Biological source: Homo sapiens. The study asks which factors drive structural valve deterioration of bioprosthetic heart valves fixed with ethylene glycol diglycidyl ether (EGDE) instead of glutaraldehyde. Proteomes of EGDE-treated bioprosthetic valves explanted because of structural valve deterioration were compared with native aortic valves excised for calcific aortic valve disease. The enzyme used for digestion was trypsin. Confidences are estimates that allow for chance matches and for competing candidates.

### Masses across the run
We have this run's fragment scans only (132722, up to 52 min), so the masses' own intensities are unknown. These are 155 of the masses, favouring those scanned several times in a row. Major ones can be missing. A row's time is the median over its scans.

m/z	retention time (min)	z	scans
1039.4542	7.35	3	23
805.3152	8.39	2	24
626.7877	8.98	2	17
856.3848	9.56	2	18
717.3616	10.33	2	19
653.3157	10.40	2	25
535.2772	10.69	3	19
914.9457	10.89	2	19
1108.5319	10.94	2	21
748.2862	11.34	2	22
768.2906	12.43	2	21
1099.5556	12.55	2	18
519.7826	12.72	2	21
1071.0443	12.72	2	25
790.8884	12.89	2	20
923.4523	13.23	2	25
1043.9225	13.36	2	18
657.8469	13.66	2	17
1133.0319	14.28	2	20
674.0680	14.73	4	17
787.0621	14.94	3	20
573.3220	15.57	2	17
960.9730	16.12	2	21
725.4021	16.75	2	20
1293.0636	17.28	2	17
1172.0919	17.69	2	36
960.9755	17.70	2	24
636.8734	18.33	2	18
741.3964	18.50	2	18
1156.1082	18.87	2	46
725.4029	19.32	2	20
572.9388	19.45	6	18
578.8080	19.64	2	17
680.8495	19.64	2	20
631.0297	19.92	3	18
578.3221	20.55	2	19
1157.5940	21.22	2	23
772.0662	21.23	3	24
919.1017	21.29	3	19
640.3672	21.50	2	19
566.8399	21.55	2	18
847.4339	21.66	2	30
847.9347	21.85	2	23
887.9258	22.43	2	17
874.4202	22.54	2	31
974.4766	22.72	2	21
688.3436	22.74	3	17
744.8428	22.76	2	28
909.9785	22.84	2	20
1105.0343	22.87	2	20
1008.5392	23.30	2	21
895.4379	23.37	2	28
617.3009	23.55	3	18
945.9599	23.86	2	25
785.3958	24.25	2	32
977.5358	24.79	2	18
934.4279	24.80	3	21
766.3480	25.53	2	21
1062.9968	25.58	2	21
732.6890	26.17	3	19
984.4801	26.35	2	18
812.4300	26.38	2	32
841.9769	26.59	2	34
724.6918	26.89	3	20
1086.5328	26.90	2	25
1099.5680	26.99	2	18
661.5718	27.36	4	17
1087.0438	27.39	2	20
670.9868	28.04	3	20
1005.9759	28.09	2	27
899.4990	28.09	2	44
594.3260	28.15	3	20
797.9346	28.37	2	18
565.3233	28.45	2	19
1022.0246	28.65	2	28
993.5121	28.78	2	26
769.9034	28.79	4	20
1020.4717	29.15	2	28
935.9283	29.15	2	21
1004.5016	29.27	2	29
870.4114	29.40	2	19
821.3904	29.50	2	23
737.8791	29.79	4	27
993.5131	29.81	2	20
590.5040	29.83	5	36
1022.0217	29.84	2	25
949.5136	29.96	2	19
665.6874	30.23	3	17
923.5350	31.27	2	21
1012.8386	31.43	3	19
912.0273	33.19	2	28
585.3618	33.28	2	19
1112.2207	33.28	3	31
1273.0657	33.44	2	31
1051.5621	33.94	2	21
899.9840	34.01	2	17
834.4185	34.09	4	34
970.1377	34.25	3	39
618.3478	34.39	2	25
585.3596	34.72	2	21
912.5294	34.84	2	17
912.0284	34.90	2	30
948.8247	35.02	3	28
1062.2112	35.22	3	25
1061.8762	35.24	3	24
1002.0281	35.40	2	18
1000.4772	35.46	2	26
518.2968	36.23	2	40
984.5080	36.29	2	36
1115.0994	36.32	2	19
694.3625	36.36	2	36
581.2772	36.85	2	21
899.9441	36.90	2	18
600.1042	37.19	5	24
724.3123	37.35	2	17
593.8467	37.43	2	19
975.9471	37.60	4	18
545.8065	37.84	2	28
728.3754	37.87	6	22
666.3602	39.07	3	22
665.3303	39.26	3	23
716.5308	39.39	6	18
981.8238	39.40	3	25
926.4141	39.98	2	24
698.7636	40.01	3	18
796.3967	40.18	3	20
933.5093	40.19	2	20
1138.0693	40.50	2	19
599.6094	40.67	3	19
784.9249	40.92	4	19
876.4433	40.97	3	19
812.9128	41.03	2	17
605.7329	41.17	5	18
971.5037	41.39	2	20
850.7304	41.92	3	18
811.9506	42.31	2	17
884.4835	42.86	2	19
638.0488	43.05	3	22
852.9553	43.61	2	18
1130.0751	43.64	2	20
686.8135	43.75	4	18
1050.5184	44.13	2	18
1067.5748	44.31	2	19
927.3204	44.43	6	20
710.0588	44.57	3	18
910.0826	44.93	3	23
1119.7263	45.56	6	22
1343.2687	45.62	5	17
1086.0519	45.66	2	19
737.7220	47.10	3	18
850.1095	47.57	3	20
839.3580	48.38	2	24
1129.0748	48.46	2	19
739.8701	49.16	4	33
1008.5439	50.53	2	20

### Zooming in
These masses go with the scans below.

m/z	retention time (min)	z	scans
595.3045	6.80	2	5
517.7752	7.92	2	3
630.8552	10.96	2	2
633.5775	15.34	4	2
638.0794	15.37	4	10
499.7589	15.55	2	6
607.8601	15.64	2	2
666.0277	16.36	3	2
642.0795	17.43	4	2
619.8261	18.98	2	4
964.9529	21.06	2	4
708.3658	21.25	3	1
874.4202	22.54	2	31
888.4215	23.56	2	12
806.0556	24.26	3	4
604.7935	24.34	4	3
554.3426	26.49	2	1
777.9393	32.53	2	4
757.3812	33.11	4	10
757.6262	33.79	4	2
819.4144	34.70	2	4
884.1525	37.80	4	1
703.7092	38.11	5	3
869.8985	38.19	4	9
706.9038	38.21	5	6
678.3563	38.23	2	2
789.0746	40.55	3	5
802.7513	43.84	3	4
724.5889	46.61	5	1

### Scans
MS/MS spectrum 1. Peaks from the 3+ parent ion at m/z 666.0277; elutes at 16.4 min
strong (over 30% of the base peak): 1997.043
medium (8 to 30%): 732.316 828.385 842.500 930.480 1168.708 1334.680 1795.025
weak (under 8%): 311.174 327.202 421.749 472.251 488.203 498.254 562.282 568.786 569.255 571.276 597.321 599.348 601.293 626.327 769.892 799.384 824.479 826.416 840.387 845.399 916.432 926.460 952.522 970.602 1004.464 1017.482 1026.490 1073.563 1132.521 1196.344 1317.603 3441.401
Assignment: SDIRPGSDPTKPDATLVVK
Assignment confidence: fairly confident, 90%
Fragment ions: 842.500 y8, 421.749 y8 2+, 970.602 y9, 1168.708 y11, 472.251 b4, 626.327 b6, 828.385 b8, 1026.490 b10, 826.416 b16 2+, 824.479 y8-H2O, 568.786 b11-H2O 2+, 327.202 PTK internal, 498.254 PDATL internal, 597.321 PDATLV internal

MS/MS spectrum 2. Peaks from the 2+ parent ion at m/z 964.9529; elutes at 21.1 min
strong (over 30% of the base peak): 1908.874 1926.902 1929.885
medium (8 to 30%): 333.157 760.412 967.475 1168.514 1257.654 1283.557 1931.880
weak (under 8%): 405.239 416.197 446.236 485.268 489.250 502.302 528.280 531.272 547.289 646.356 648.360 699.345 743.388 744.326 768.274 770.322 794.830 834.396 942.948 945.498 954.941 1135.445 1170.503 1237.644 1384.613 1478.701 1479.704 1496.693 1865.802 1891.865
Assignment: FNAVLTN(deam)PQGDYDTSTGK
Assignment confidence: tentative, 45%
Other possibilities: FNAVLTNPQGDYDTSTGK via the M+1 peak (doubtful, 35%)
Fragment ions, assuming the first: 1168.514 y11, 1283.557 y12, 1384.613 y13, 834.396 y16 2+, 333.157 b3, 646.356 b6, 528.280 b5-NH3

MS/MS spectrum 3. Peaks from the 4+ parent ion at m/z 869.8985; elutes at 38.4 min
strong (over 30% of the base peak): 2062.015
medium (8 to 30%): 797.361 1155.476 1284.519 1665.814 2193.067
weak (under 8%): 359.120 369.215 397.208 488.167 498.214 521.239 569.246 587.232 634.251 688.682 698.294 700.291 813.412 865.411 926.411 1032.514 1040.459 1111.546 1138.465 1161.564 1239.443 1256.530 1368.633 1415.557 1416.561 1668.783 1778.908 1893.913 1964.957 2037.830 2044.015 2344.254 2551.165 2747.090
Assignment: SHC(cam)IAEVENDEMPADLPSLAADFVESKDVC(cam)K
Assignment confidence: confident, 99%
Fragment ions: 521.239 y4, 865.411 y7, 1111.546 y9, 1368.633 y12, 1665.814 y15, 1778.908 y16, 1893.913 y17, 1964.957 y18, 2062.015 y19, 2193.067 y20, 1161.564 y21 2+, 2551.165 y23, 498.214 b4, 569.246 b5, 698.294 b6, 797.361 b7, 926.411 b8, 1040.459 b9, 1155.476 b10, 1284.519 b11, 1415.557 b12, 2044.015 y19-H2O, 1138.465 b10-NH3, 634.251 b11-NH3 2+, 1256.530 a11, 359.120 END internal, 369.215 PSLA internal, 397.208 PADL internal

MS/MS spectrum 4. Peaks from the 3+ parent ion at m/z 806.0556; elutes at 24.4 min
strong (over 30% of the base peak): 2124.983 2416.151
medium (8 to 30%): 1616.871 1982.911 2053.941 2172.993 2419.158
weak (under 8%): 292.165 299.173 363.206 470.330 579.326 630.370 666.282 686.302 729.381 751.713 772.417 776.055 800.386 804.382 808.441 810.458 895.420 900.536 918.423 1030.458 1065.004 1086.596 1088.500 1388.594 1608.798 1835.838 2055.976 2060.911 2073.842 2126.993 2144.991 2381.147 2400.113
Assignment: YKAAFTEC(cam)C(cam)QAADKAAC(cam)LLPK
Assignment confidence: confident, 99%
Fragment ions: 470.330 y4, 630.370 y5, 900.536 y8, 1086.596 y10, 579.326 y11 2+, 1835.838 y16, 918.423 y16 2+, 1982.911 y17, 2053.941 y18, 2124.983 y19, 292.165 b2, 363.206 b3, 1030.458 b18 2+, 2172.993 b19, 2144.991 a19, 800.386 p-NH3 3+, 2416.151 p

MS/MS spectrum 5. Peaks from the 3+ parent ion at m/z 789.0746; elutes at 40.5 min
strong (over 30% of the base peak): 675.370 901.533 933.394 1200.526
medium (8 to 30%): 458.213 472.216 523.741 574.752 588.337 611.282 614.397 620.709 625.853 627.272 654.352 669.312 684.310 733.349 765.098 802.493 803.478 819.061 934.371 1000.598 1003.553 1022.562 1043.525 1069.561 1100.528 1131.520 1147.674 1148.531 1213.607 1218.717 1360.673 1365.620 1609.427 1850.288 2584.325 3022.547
Assignment: NNNEKDM(ox)ALTAFVLISLQEAK
Assignment confidence: fairly confident, 90%
Fragment ions: 588.337 y5, 675.370 y6, 901.533 y8, 1000.598 y9, 1147.674 y10, 1218.717 y11, 523.741 b9 2+, 1365.620 b12, 1200.526 b11-H2O

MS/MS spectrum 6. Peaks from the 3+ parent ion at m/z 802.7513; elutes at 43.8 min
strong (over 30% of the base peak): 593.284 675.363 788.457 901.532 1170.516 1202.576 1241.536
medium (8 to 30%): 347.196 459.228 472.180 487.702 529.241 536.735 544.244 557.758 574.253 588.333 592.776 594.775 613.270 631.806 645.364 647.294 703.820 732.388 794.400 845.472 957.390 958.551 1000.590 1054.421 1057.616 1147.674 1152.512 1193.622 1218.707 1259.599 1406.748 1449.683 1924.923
Assignment: NNNEKDM(cam)ALTAFVLISLQEAK
Assignment confidence: doubtful, 25%
Other possibilities: NNNEK(cam)DMALTAFVLISLQEAK (doubtful, 25%); NNNEKD(cam)MALTAFVLISLQEAK (doubtful, 15%); (cam)-NNNEKDMALTAFVLISLQEAK (doubtful, 5%)
Fragment ions, assuming the first: 347.196 y3, 588.333 y5, 675.363 y6, 788.457 y7, 901.532 y8, 1000.590 y9, 1147.674 y10, 1218.707 y11, 472.180 b4, 487.702 b8 2+, 544.244 b9 2+, 594.775 b10 2+, 703.820 b12 2+, 957.390 b8-NH3, 1170.516 b10-H2O, 1241.536 b11-H2O

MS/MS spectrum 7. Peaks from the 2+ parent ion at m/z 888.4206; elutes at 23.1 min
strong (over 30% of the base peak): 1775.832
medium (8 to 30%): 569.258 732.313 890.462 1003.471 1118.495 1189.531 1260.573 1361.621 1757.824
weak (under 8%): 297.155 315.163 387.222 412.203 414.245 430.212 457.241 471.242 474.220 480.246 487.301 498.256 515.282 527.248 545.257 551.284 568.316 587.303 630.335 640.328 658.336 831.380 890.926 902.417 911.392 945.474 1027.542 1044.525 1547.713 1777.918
Assignment: LS(fo)SVTAADTAVYYC(cam)AR
Assignment confidence: leaning, 75%
Other possibilities: LSS(fo)VTAADTAVYYC(cam)AR (doubtful, 10%)
Fragment ions, assuming the first: 569.258 y4, 732.313 y5, 831.380 y6, 902.417 y7, 1003.471 y8, 1118.495 y9, 1189.531 y10, 1260.573 y11, 1361.621 y12, 1547.713 y14, 587.303 b6, 658.336 b7, 1044.525 b11, 498.256 b5-H2O, 640.328 b7-H2O, 1775.832 p

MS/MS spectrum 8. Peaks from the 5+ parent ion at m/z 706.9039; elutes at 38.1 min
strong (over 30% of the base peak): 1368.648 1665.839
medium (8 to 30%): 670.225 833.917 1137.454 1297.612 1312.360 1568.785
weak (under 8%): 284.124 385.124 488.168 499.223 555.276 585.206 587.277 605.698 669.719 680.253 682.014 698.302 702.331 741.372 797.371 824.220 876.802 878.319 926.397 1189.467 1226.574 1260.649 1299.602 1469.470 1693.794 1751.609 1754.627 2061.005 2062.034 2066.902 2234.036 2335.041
Assignment: SHC(cam)IAEVENDEM(ox)PADLPSLAADFVESKDVC(cam)K plus a calcium ion in place of two protons (+37.947 Da), site not determined
Assignment confidence: doubtful, 35%
Other possibilities: SHC(cam)IAEVENDEMP(ox)ADLPSLAADFVESKDVC(cam)K and a calcium ion in place of two protons (+37.947 Da), position not fixed by the fragments (doubtful, 5%)
Fragment ions, assuming the first: 1226.574 y10, 1297.612 y11, 1368.648 y12, 741.372 y13 2+, 1568.785 y14, 1665.839 y15, 2062.034 y19, 385.124 b3, 698.302 b6, 797.371 b7, 926.397 b8, 1469.470 b12, 876.802 b15 2+, 284.124 PAD internal, 555.276 PSLAAD internal

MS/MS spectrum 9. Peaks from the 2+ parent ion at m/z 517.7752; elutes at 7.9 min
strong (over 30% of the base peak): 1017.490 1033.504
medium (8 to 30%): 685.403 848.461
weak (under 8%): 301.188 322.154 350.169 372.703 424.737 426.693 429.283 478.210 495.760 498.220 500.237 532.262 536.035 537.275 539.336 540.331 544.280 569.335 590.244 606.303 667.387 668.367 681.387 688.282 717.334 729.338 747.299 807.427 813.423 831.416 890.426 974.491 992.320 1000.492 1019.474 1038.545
Assignment: WYQQKPGK
Assignment confidence: confident, 99%
Fragment ions: 301.188 y3, 429.283 y4, 685.403 y6, 848.461 y7, 424.737 y7 2+, 478.210 b3, 831.416 b6, 668.367 y6-NH3, 717.334 b5-NH3, 322.154 a2

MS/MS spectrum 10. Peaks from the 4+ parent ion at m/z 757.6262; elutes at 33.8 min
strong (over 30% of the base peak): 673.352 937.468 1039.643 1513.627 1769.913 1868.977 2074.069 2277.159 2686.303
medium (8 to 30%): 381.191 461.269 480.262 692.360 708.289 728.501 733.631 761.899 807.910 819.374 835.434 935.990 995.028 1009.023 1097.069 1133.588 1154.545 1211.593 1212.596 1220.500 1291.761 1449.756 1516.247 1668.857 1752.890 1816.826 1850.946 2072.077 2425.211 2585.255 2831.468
Assignment: MPITYDN(deam)GFLFIHTDKPVYTPDQSVK
Assignment confidence: doubtful, 30%
Fragment ions: 461.269 y4, 673.352 y6, 937.468 y8, 1133.588 y10, 807.910 y14 2+, 1211.593 y21 2+, 2585.255 y22, 2686.303 y23

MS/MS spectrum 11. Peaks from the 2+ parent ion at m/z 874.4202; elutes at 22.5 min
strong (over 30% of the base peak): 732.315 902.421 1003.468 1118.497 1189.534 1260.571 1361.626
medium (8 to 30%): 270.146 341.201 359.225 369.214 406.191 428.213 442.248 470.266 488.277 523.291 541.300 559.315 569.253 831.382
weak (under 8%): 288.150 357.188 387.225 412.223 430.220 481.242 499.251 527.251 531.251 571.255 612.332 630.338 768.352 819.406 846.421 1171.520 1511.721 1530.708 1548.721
Assignment: LSSVTAADTAVYYC(cam)AR
Assignment confidence: confident, 99%
Fragment ions: 406.191 y3, 569.253 y4, 732.315 y5, 831.382 y6, 902.421 y7, 1003.468 y8, 1118.497 y9, 1189.534 y10, 1260.571 y11, 1361.626 y12, 387.225 b4, 488.277 b5, 559.315 b6, 630.338 b7, 846.421 b9, 1171.520 y10-H2O, 1530.708 y14-NH3, 270.146 b3-H2O, 369.214 b4-H2O, 470.266 b5-H2O, 541.300 b6-H2O, 612.332 b7-H2O

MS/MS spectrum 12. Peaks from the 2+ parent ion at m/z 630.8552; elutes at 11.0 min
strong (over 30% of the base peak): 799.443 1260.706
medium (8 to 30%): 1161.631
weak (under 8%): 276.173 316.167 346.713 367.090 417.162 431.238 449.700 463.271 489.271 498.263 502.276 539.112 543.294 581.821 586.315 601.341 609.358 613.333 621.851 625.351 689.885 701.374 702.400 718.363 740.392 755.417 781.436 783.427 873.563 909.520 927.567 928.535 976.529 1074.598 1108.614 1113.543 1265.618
Assignment: VSFKPTVAQQR
Assignment confidence: confident, 99%
Fragment ions: 431.238 y3, 502.276 y4, 601.341 y5, 702.400 y6, 799.443 y7, 1074.598 y9, 1161.631 y10, 781.436 y7-H2O, 909.520 y8-H2O, 316.167 b3-H2O, 621.851 p-H2O 2+, 1260.706 p, 276.173 FK internal

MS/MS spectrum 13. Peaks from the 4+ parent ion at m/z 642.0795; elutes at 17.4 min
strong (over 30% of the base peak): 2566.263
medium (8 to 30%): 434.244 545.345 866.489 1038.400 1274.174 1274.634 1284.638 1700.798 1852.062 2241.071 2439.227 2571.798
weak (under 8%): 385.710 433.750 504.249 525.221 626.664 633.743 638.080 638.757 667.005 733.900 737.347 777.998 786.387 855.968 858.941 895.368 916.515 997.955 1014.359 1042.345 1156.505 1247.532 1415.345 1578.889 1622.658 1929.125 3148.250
Assignment: no confident match

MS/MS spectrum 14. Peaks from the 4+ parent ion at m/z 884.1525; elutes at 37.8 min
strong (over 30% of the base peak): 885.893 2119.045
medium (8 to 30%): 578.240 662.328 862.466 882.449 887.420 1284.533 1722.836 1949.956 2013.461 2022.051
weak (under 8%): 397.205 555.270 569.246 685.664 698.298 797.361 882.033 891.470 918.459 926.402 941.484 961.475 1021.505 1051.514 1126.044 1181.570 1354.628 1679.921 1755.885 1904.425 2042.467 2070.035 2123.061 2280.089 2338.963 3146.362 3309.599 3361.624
Assignment: SHC(cam)IAEVENDEMPADLPSLAADFVESK(cam)DVC(cam)K
Assignment confidence: doubtful, 20%
Other possibilities: SHC(cam)IAEVENDEMPADLPSLAADFVESKD(cam)VC(cam)K (doubtful, 10%); SHC(cam)IAEVENDEMPADLPSLAADFVE(cam)SKDVC(cam)K (doubtful, 5%)
Fragment ions, assuming the first: 397.205 y6 2+, 1021.505 y8, 1354.628 y11, 1722.836 y15, 918.459 y16 2+, 2119.045 y19, 569.246 b5, 698.298 b6, 797.361 b7, 926.402 b8, 578.240 b10 2+, 1284.533 b11, 1051.514 y19-NH3 2+, 1181.570 y21-NH3 2+

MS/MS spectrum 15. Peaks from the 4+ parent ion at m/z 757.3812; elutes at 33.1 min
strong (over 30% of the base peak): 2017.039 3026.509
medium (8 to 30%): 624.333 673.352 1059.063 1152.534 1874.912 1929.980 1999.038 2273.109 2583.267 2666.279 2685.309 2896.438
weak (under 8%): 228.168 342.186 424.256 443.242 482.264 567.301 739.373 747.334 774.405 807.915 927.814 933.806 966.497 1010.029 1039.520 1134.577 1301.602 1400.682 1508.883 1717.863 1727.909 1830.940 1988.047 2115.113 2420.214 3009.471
Assignment: MPITYDNGFLFIHTDKPVYTPDQSVK
Assignment confidence: fairly confident, 90%
Fragment ions: 673.352 y6, 774.405 y7, 567.301 y10 2+, 739.373 y13 2+, 807.915 y14 2+, 1727.909 y15, 1988.047 y17, 2685.309 y23, 342.186 b3, 1152.534 b10, 1059.063 y18-H2O 2+, 3026.509 p

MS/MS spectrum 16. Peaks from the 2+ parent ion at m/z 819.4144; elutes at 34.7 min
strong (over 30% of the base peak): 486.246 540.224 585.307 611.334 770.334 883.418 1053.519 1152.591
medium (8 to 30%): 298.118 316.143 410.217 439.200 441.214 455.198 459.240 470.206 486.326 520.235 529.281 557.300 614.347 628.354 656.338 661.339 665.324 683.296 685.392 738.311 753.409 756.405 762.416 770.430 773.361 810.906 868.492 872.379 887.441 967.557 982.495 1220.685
Assignment: GLEWVAVISYDGSNK
Assignment confidence: confident, 99%
Fragment ions: 520.235 y5, 683.296 y6, 770.334 y7, 883.418 y8, 982.495 y9, 1053.519 y10, 1152.591 y11, 585.307 b5, 656.338 b6, 868.492 b8, 810.906 p-NH3 2+

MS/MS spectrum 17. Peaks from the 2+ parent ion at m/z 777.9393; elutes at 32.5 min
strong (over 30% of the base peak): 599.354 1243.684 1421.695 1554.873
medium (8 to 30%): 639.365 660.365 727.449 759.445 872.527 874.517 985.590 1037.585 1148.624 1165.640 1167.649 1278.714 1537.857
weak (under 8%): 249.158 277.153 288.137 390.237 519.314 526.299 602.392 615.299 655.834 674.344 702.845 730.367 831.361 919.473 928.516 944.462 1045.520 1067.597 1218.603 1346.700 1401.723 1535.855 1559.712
Assignment: YLLQYFKPVIDR
Assignment confidence: confident, 99%
Fragment ions: 599.354 y5, 727.449 y6, 874.517 y7, 1037.585 y8, 1165.640 y9, 1278.714 y10, 277.153 b2, 390.237 b3, 1148.624 y9-NH3, 249.158 a2, 1554.873 p

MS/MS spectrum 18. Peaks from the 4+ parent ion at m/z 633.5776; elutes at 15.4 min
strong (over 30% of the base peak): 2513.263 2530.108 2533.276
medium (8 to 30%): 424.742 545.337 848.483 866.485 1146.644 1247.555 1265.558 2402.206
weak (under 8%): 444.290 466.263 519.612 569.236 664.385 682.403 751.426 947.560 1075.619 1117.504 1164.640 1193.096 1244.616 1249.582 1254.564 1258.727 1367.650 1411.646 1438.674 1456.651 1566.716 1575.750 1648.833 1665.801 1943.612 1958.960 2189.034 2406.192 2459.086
Assignment: unassigned

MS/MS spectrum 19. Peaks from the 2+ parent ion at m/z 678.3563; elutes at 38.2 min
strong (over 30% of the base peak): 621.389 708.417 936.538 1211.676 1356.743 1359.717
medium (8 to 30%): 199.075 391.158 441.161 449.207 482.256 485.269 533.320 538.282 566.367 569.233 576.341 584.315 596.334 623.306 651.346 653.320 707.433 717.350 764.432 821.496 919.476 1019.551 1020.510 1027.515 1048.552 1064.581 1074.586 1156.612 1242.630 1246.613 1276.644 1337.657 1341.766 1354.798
Assignment: GSFQDLSPVIHR
Assignment confidence: confident, 99%
Fragment ions: 621.389 y5, 708.417 y6, 821.496 y7, 936.538 y8, 1064.581 y9, 1211.676 y10, 1027.515 b10-NH3

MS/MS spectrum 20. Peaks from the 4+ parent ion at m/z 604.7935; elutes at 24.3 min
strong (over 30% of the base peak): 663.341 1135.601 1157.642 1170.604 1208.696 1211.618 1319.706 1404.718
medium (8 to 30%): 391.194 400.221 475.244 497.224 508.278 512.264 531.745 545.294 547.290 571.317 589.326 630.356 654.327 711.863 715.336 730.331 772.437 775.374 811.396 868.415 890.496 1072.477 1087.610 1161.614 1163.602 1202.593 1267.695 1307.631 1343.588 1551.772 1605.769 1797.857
Assignment: YKAAFTEC(cam)C(cam)QAADKAAC(cam)LLPK
Assignment confidence: fairly confident, 90%
Fragment ions: 630.356 y5, 772.437 y7, 508.278 y9 2+, 1157.642 y11, 1605.769 y14, 811.396 b7, 1267.695 y12-H2O

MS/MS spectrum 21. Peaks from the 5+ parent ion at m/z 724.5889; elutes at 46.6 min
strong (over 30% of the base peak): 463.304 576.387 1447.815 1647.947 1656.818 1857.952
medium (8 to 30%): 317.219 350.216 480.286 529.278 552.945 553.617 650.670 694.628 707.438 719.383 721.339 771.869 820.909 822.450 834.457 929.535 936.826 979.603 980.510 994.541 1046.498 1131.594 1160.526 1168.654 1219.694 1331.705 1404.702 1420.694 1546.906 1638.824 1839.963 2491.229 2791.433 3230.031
Assignment: HVIILMTDGLH(cam)NMGGDPITVIDEIRDLLYIGK
Assignment confidence: doubtful, 15%
Other possibilities: HVIILMTD(cam)GLHNMGGDPITVIDEIRDLLYIGK (doubtful, 10%); HVIILMTDGLHNM(cam)GGDPITVIDEIRDLLYIGK (doubtful, 10%); HVIILMTDGLHNMGGD(cam)PITVIDEIRDLLYIGK (doubtful, 5%)
Fragment ions, assuming the first: 317.219 y3, 480.286 y4, 1219.694 y10, 1447.815 y12, 1546.906 y13, 1647.947 y14, 929.535 y16 2+, 350.216 b3, 463.304 b4, 576.387 b5, 707.438 b6, 980.510 b9

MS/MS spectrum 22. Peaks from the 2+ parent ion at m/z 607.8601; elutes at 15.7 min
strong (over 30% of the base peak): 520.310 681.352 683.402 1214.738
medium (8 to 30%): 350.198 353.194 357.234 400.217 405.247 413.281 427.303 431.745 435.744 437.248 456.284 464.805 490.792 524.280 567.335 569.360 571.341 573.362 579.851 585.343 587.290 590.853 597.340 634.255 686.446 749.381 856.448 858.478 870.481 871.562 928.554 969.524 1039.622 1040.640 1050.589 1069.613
Assignment: GTQGK(cam)IVDLVK
Assignment confidence: tentative, 40%
Other possibilities: (cam)-GTQGKIVDLVK (doubtful, 20%)
Fragment ions, assuming the first: 573.362 y5, 686.446 y6, 871.562 y7, 856.448 b8, 456.284 y4-H2O, 1039.622 y9-NH3, 520.310 y9-NH3 2+, 1050.589 b10-H2O

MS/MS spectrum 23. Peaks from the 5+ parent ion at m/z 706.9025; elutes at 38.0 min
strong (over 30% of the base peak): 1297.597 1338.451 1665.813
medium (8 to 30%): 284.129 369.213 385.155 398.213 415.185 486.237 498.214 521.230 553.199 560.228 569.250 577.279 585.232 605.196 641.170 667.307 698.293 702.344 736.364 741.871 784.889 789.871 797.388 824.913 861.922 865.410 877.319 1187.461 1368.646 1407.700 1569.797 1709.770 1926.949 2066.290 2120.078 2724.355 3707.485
Assignment: SHC(cam)IAEVENDEM(ox)PADLPSLAADFVESKDVC(cam)K, carrying a calcium ion in place of two protons (+37.947 Da) at an undetermined site
Assignment confidence: doubtful, 30%
Other possibilities: SHC(cam)IAEVENDEMP(ox)ADLPSLAADFVESKDVC(cam)K with a calcium ion in place of two protons (+37.947 Da); the site is not settled (doubtful, 10%)
Fragment ions, assuming the first: 736.364 y6, 865.410 y7, 1297.597 y11, 1368.646 y12, 784.889 y14 2+, 1665.813 y15, 498.214 b4, 569.250 b5, 698.293 b6, 369.213 PSLA internal

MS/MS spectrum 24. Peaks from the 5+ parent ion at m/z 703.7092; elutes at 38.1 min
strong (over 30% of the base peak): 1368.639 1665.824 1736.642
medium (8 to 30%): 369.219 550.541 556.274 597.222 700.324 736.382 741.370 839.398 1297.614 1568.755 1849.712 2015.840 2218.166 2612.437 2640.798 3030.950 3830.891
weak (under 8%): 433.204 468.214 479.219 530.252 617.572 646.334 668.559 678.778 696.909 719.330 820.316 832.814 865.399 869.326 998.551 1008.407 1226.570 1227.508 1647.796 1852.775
Assignment: SHC(cam)IAEVENDEMPADLPSLAADFVESKDVC(cam)K + a calcium ion in place of two protons (+37.947 Da) (site open)
Assignment confidence: tentative, 40%
Fragment ions: 865.399 y7, 433.204 y7 2+, 556.274 y9 2+, 1226.570 y10, 1297.614 y11, 1368.639 y12, 741.370 y13 2+, 1568.755 y14, 1665.824 y15, 597.222 b10 2+, 1736.642 b15, 1849.712 b16, 719.330 y6-NH3, 1647.796 y15-H2O, 1008.407 b18-H2O 2+

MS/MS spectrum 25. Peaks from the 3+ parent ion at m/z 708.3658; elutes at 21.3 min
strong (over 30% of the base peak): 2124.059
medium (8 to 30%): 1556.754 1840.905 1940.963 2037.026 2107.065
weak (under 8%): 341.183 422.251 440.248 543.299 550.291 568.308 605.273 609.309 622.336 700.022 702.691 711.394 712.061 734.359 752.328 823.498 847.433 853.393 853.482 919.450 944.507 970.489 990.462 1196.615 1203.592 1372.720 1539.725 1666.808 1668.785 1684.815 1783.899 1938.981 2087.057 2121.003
Assignment: RGHLFLQ(-nh3)TDQPIYNPGQR
Assignment confidence: doubtful, 20%
Other possibilities: RGHLFLQTDQ(-nh3)PIYNPGQR (doubtful, 15%)
Fragment ions, assuming the first: 734.359 y6, 847.433 y7, 944.507 y8, 1666.808 b14, 1372.720 b12-NH3, 702.691 p-NH3 3+

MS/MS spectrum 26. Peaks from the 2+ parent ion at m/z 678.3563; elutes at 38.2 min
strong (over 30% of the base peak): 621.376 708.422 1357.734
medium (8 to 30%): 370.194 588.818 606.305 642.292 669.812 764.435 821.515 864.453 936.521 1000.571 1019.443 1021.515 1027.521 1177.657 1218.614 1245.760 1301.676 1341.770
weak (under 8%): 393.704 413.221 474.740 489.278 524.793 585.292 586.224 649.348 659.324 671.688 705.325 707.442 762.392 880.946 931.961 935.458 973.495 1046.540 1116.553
Same precursor as scan 19 and at about the same time. Recurring here: that scan's y5, y6, y7 and y8.
Assignment: GSFQDLSPVIHR
Assignment confidence: leaning, 75%
Fragment ions: 621.376 y5, 708.422 y6, 821.515 y7, 936.521 y8, 1027.521 b10-NH3

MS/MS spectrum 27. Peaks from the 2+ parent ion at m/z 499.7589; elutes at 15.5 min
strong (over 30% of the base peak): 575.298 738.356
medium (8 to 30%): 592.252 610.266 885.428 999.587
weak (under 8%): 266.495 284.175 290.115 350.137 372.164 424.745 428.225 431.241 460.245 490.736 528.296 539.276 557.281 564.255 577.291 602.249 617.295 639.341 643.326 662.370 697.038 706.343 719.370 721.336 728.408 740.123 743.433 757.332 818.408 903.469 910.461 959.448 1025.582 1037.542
Assignment: LFYGSFHK
Assignment confidence: tentative, 50%
Other possibilities: IFYGSFHK (tentative, 50%)
Fragment ions, assuming the first: 284.175 y2, 431.241 y3, 575.298 y5, 738.356 y6, 885.428 y7, 557.281 y5-H2O, 721.336 y6-NH3

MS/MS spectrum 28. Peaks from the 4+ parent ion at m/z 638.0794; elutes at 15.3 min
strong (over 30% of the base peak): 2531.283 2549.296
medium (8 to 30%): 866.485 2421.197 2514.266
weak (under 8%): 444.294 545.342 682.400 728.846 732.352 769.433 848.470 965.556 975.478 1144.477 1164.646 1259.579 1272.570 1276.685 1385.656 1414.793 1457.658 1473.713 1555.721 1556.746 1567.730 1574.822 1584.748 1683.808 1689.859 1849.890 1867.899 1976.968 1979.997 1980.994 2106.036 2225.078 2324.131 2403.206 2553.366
Assignment: KPVDEYKDC(cam)HLAQVPSHTVVAR
Assignment confidence: confident, 99%
Fragment ions: 444.294 y4, 545.342 y5, 682.400 y6, 769.433 y7, 866.485 y8, 965.556 y9, 1164.646 y11, 1414.793 y13, 1574.822 y14, 1689.859 y15, 1980.994 y17, 2225.078 y19, 2324.131 y20, 2421.197 y21, 732.352 b6, 975.478 b8, 1272.570 b10, 1385.656 b11, 728.846 b12 2+, 1584.748 b13, 1683.808 b14, 1867.899 b16, 848.470 y8-H2O, 2403.206 y21-H2O, 1567.730 b13-NH3, 1849.890 b16-H2O, 1556.746 a13, 2549.296 p

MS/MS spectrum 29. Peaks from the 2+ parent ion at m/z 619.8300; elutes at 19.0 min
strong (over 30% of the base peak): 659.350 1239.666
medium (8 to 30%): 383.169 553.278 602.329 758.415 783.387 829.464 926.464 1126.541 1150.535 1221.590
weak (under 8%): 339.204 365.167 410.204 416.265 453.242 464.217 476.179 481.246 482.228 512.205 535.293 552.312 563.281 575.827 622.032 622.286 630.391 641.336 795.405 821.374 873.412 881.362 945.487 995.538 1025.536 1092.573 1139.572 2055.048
Assignment: VNVD(-h2o)AVGGEALGR
Assignment confidence: fairly confident, 90%
Fragment ions: 416.265 y4, 602.329 y6, 659.350 y7, 758.415 y8, 829.464 y9, 926.464 y10, 1025.536 y11, 1139.572 y12, 410.204 b4, 481.246 b5, 641.336 y7-H2O, 464.217 b5-NH3, 563.281 b6-NH3

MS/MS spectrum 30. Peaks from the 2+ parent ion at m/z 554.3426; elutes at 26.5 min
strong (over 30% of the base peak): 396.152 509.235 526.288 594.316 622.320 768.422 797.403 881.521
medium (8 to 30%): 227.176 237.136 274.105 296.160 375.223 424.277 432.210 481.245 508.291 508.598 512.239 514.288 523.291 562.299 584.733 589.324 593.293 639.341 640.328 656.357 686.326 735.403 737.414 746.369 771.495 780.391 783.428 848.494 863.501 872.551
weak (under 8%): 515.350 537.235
Assignment: LIILEEHLK
Assignment confidence: fairly confident, 95%
Fragment ions: 526.288 y4, 768.422 y6, 881.521 y7, 227.176 b2, 848.494 b7, 508.291 y4-H2O, 863.501 y7-H2O, 396.152 EEH internal, 509.235 LEEH internal

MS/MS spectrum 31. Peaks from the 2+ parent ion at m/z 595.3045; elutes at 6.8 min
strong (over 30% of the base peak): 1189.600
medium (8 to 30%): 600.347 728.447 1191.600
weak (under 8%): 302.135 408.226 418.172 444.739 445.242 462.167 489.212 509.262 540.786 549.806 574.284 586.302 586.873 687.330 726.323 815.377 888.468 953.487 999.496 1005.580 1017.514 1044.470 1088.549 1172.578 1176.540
Assignment: TAEC(cam)KPQVTR
Assignment confidence: confident, 99%
Fragment ions: 600.347 y5, 728.447 y6, 888.468 y7, 444.739 y7 2+, 1017.514 y8, 509.262 y8 2+, 1088.549 y9, 302.135 b3, 462.167 b4, 815.377 b7, 999.496 y8-H2O, 586.302 p-H2O 2+, 1189.600 p, 489.212 AEC(cam)K internal

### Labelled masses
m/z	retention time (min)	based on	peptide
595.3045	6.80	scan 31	TAEC(cam)KPQVTR
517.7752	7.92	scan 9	WYQQKPGK
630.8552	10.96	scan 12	VSFKPTVAQQR
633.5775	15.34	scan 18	unknown
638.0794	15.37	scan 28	KPVDEYKDC(cam)HLAQVPSHTVVAR
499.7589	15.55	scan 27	LFYGSFHK (I or L uncertain)
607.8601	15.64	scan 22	GTQGK(cam)IVDLVK (only a guess)
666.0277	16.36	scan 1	SDIRPGSDPTKPDATLVVK
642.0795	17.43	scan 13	unknown
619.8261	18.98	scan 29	VNVD(-h2o)AVGGEALGR
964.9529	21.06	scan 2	FNAVLTN(deam)PQGDYDTSTGK (only a guess)
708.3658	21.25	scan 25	RGHLFLQ(-nh3)TDQPIYNPGQR (only a guess)
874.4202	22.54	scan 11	LSSVTAADTAVYYC(cam)AR
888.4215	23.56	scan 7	LS(fo)SVTAADTAVYYC(cam)AR (site uncertain)
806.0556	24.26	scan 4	YKAAFTEC(cam)C(cam)QAADKAAC(cam)LLPK
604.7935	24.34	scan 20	YKAAFTEC(cam)C(cam)QAADKAAC(cam)LLPK
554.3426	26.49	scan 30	LIILEEHLK
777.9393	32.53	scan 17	YLLQYFKPVIDR
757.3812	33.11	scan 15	MPITYDNGFLFIHTDKPVYTPDQSVK
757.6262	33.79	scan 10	MPITYDN(deam)GFLFIHTDKPVYTPDQSVK (only a guess)
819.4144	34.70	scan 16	GLEWVAVISYDGSNK
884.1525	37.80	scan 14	SHC(cam)IAEVENDEMPADLPSLAADFVESK(cam)DVC(cam)K (only a guess)
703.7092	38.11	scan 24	SHC(cam)IAEVENDEMPADLPSLAADFVESKDVC(cam)K, carrying a calcium ion in place of two protons (+37.947 Da) at an undetermined site (only a guess)
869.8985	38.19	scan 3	SHC(cam)IAEVENDEMPADLPSLAADFVESKDVC(cam)K
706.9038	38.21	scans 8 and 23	SHC(cam)IAEVENDEM(ox)PADLPSLAADFVESKDVC(cam)K plus a calcium ion in place of two protons (+37.947 Da), site not determined (only a guess)
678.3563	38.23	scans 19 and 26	GSFQDLSPVIHR
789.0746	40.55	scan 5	NNNEKDM(ox)ALTAFVLISLQEAK
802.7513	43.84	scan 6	NNNEKDM(cam)ALTAFVLISLQEAK (only a guess)
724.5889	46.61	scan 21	HVIILMTDGLH(cam)NMGGDPITVIDEIRDLLYIGK (only a guess)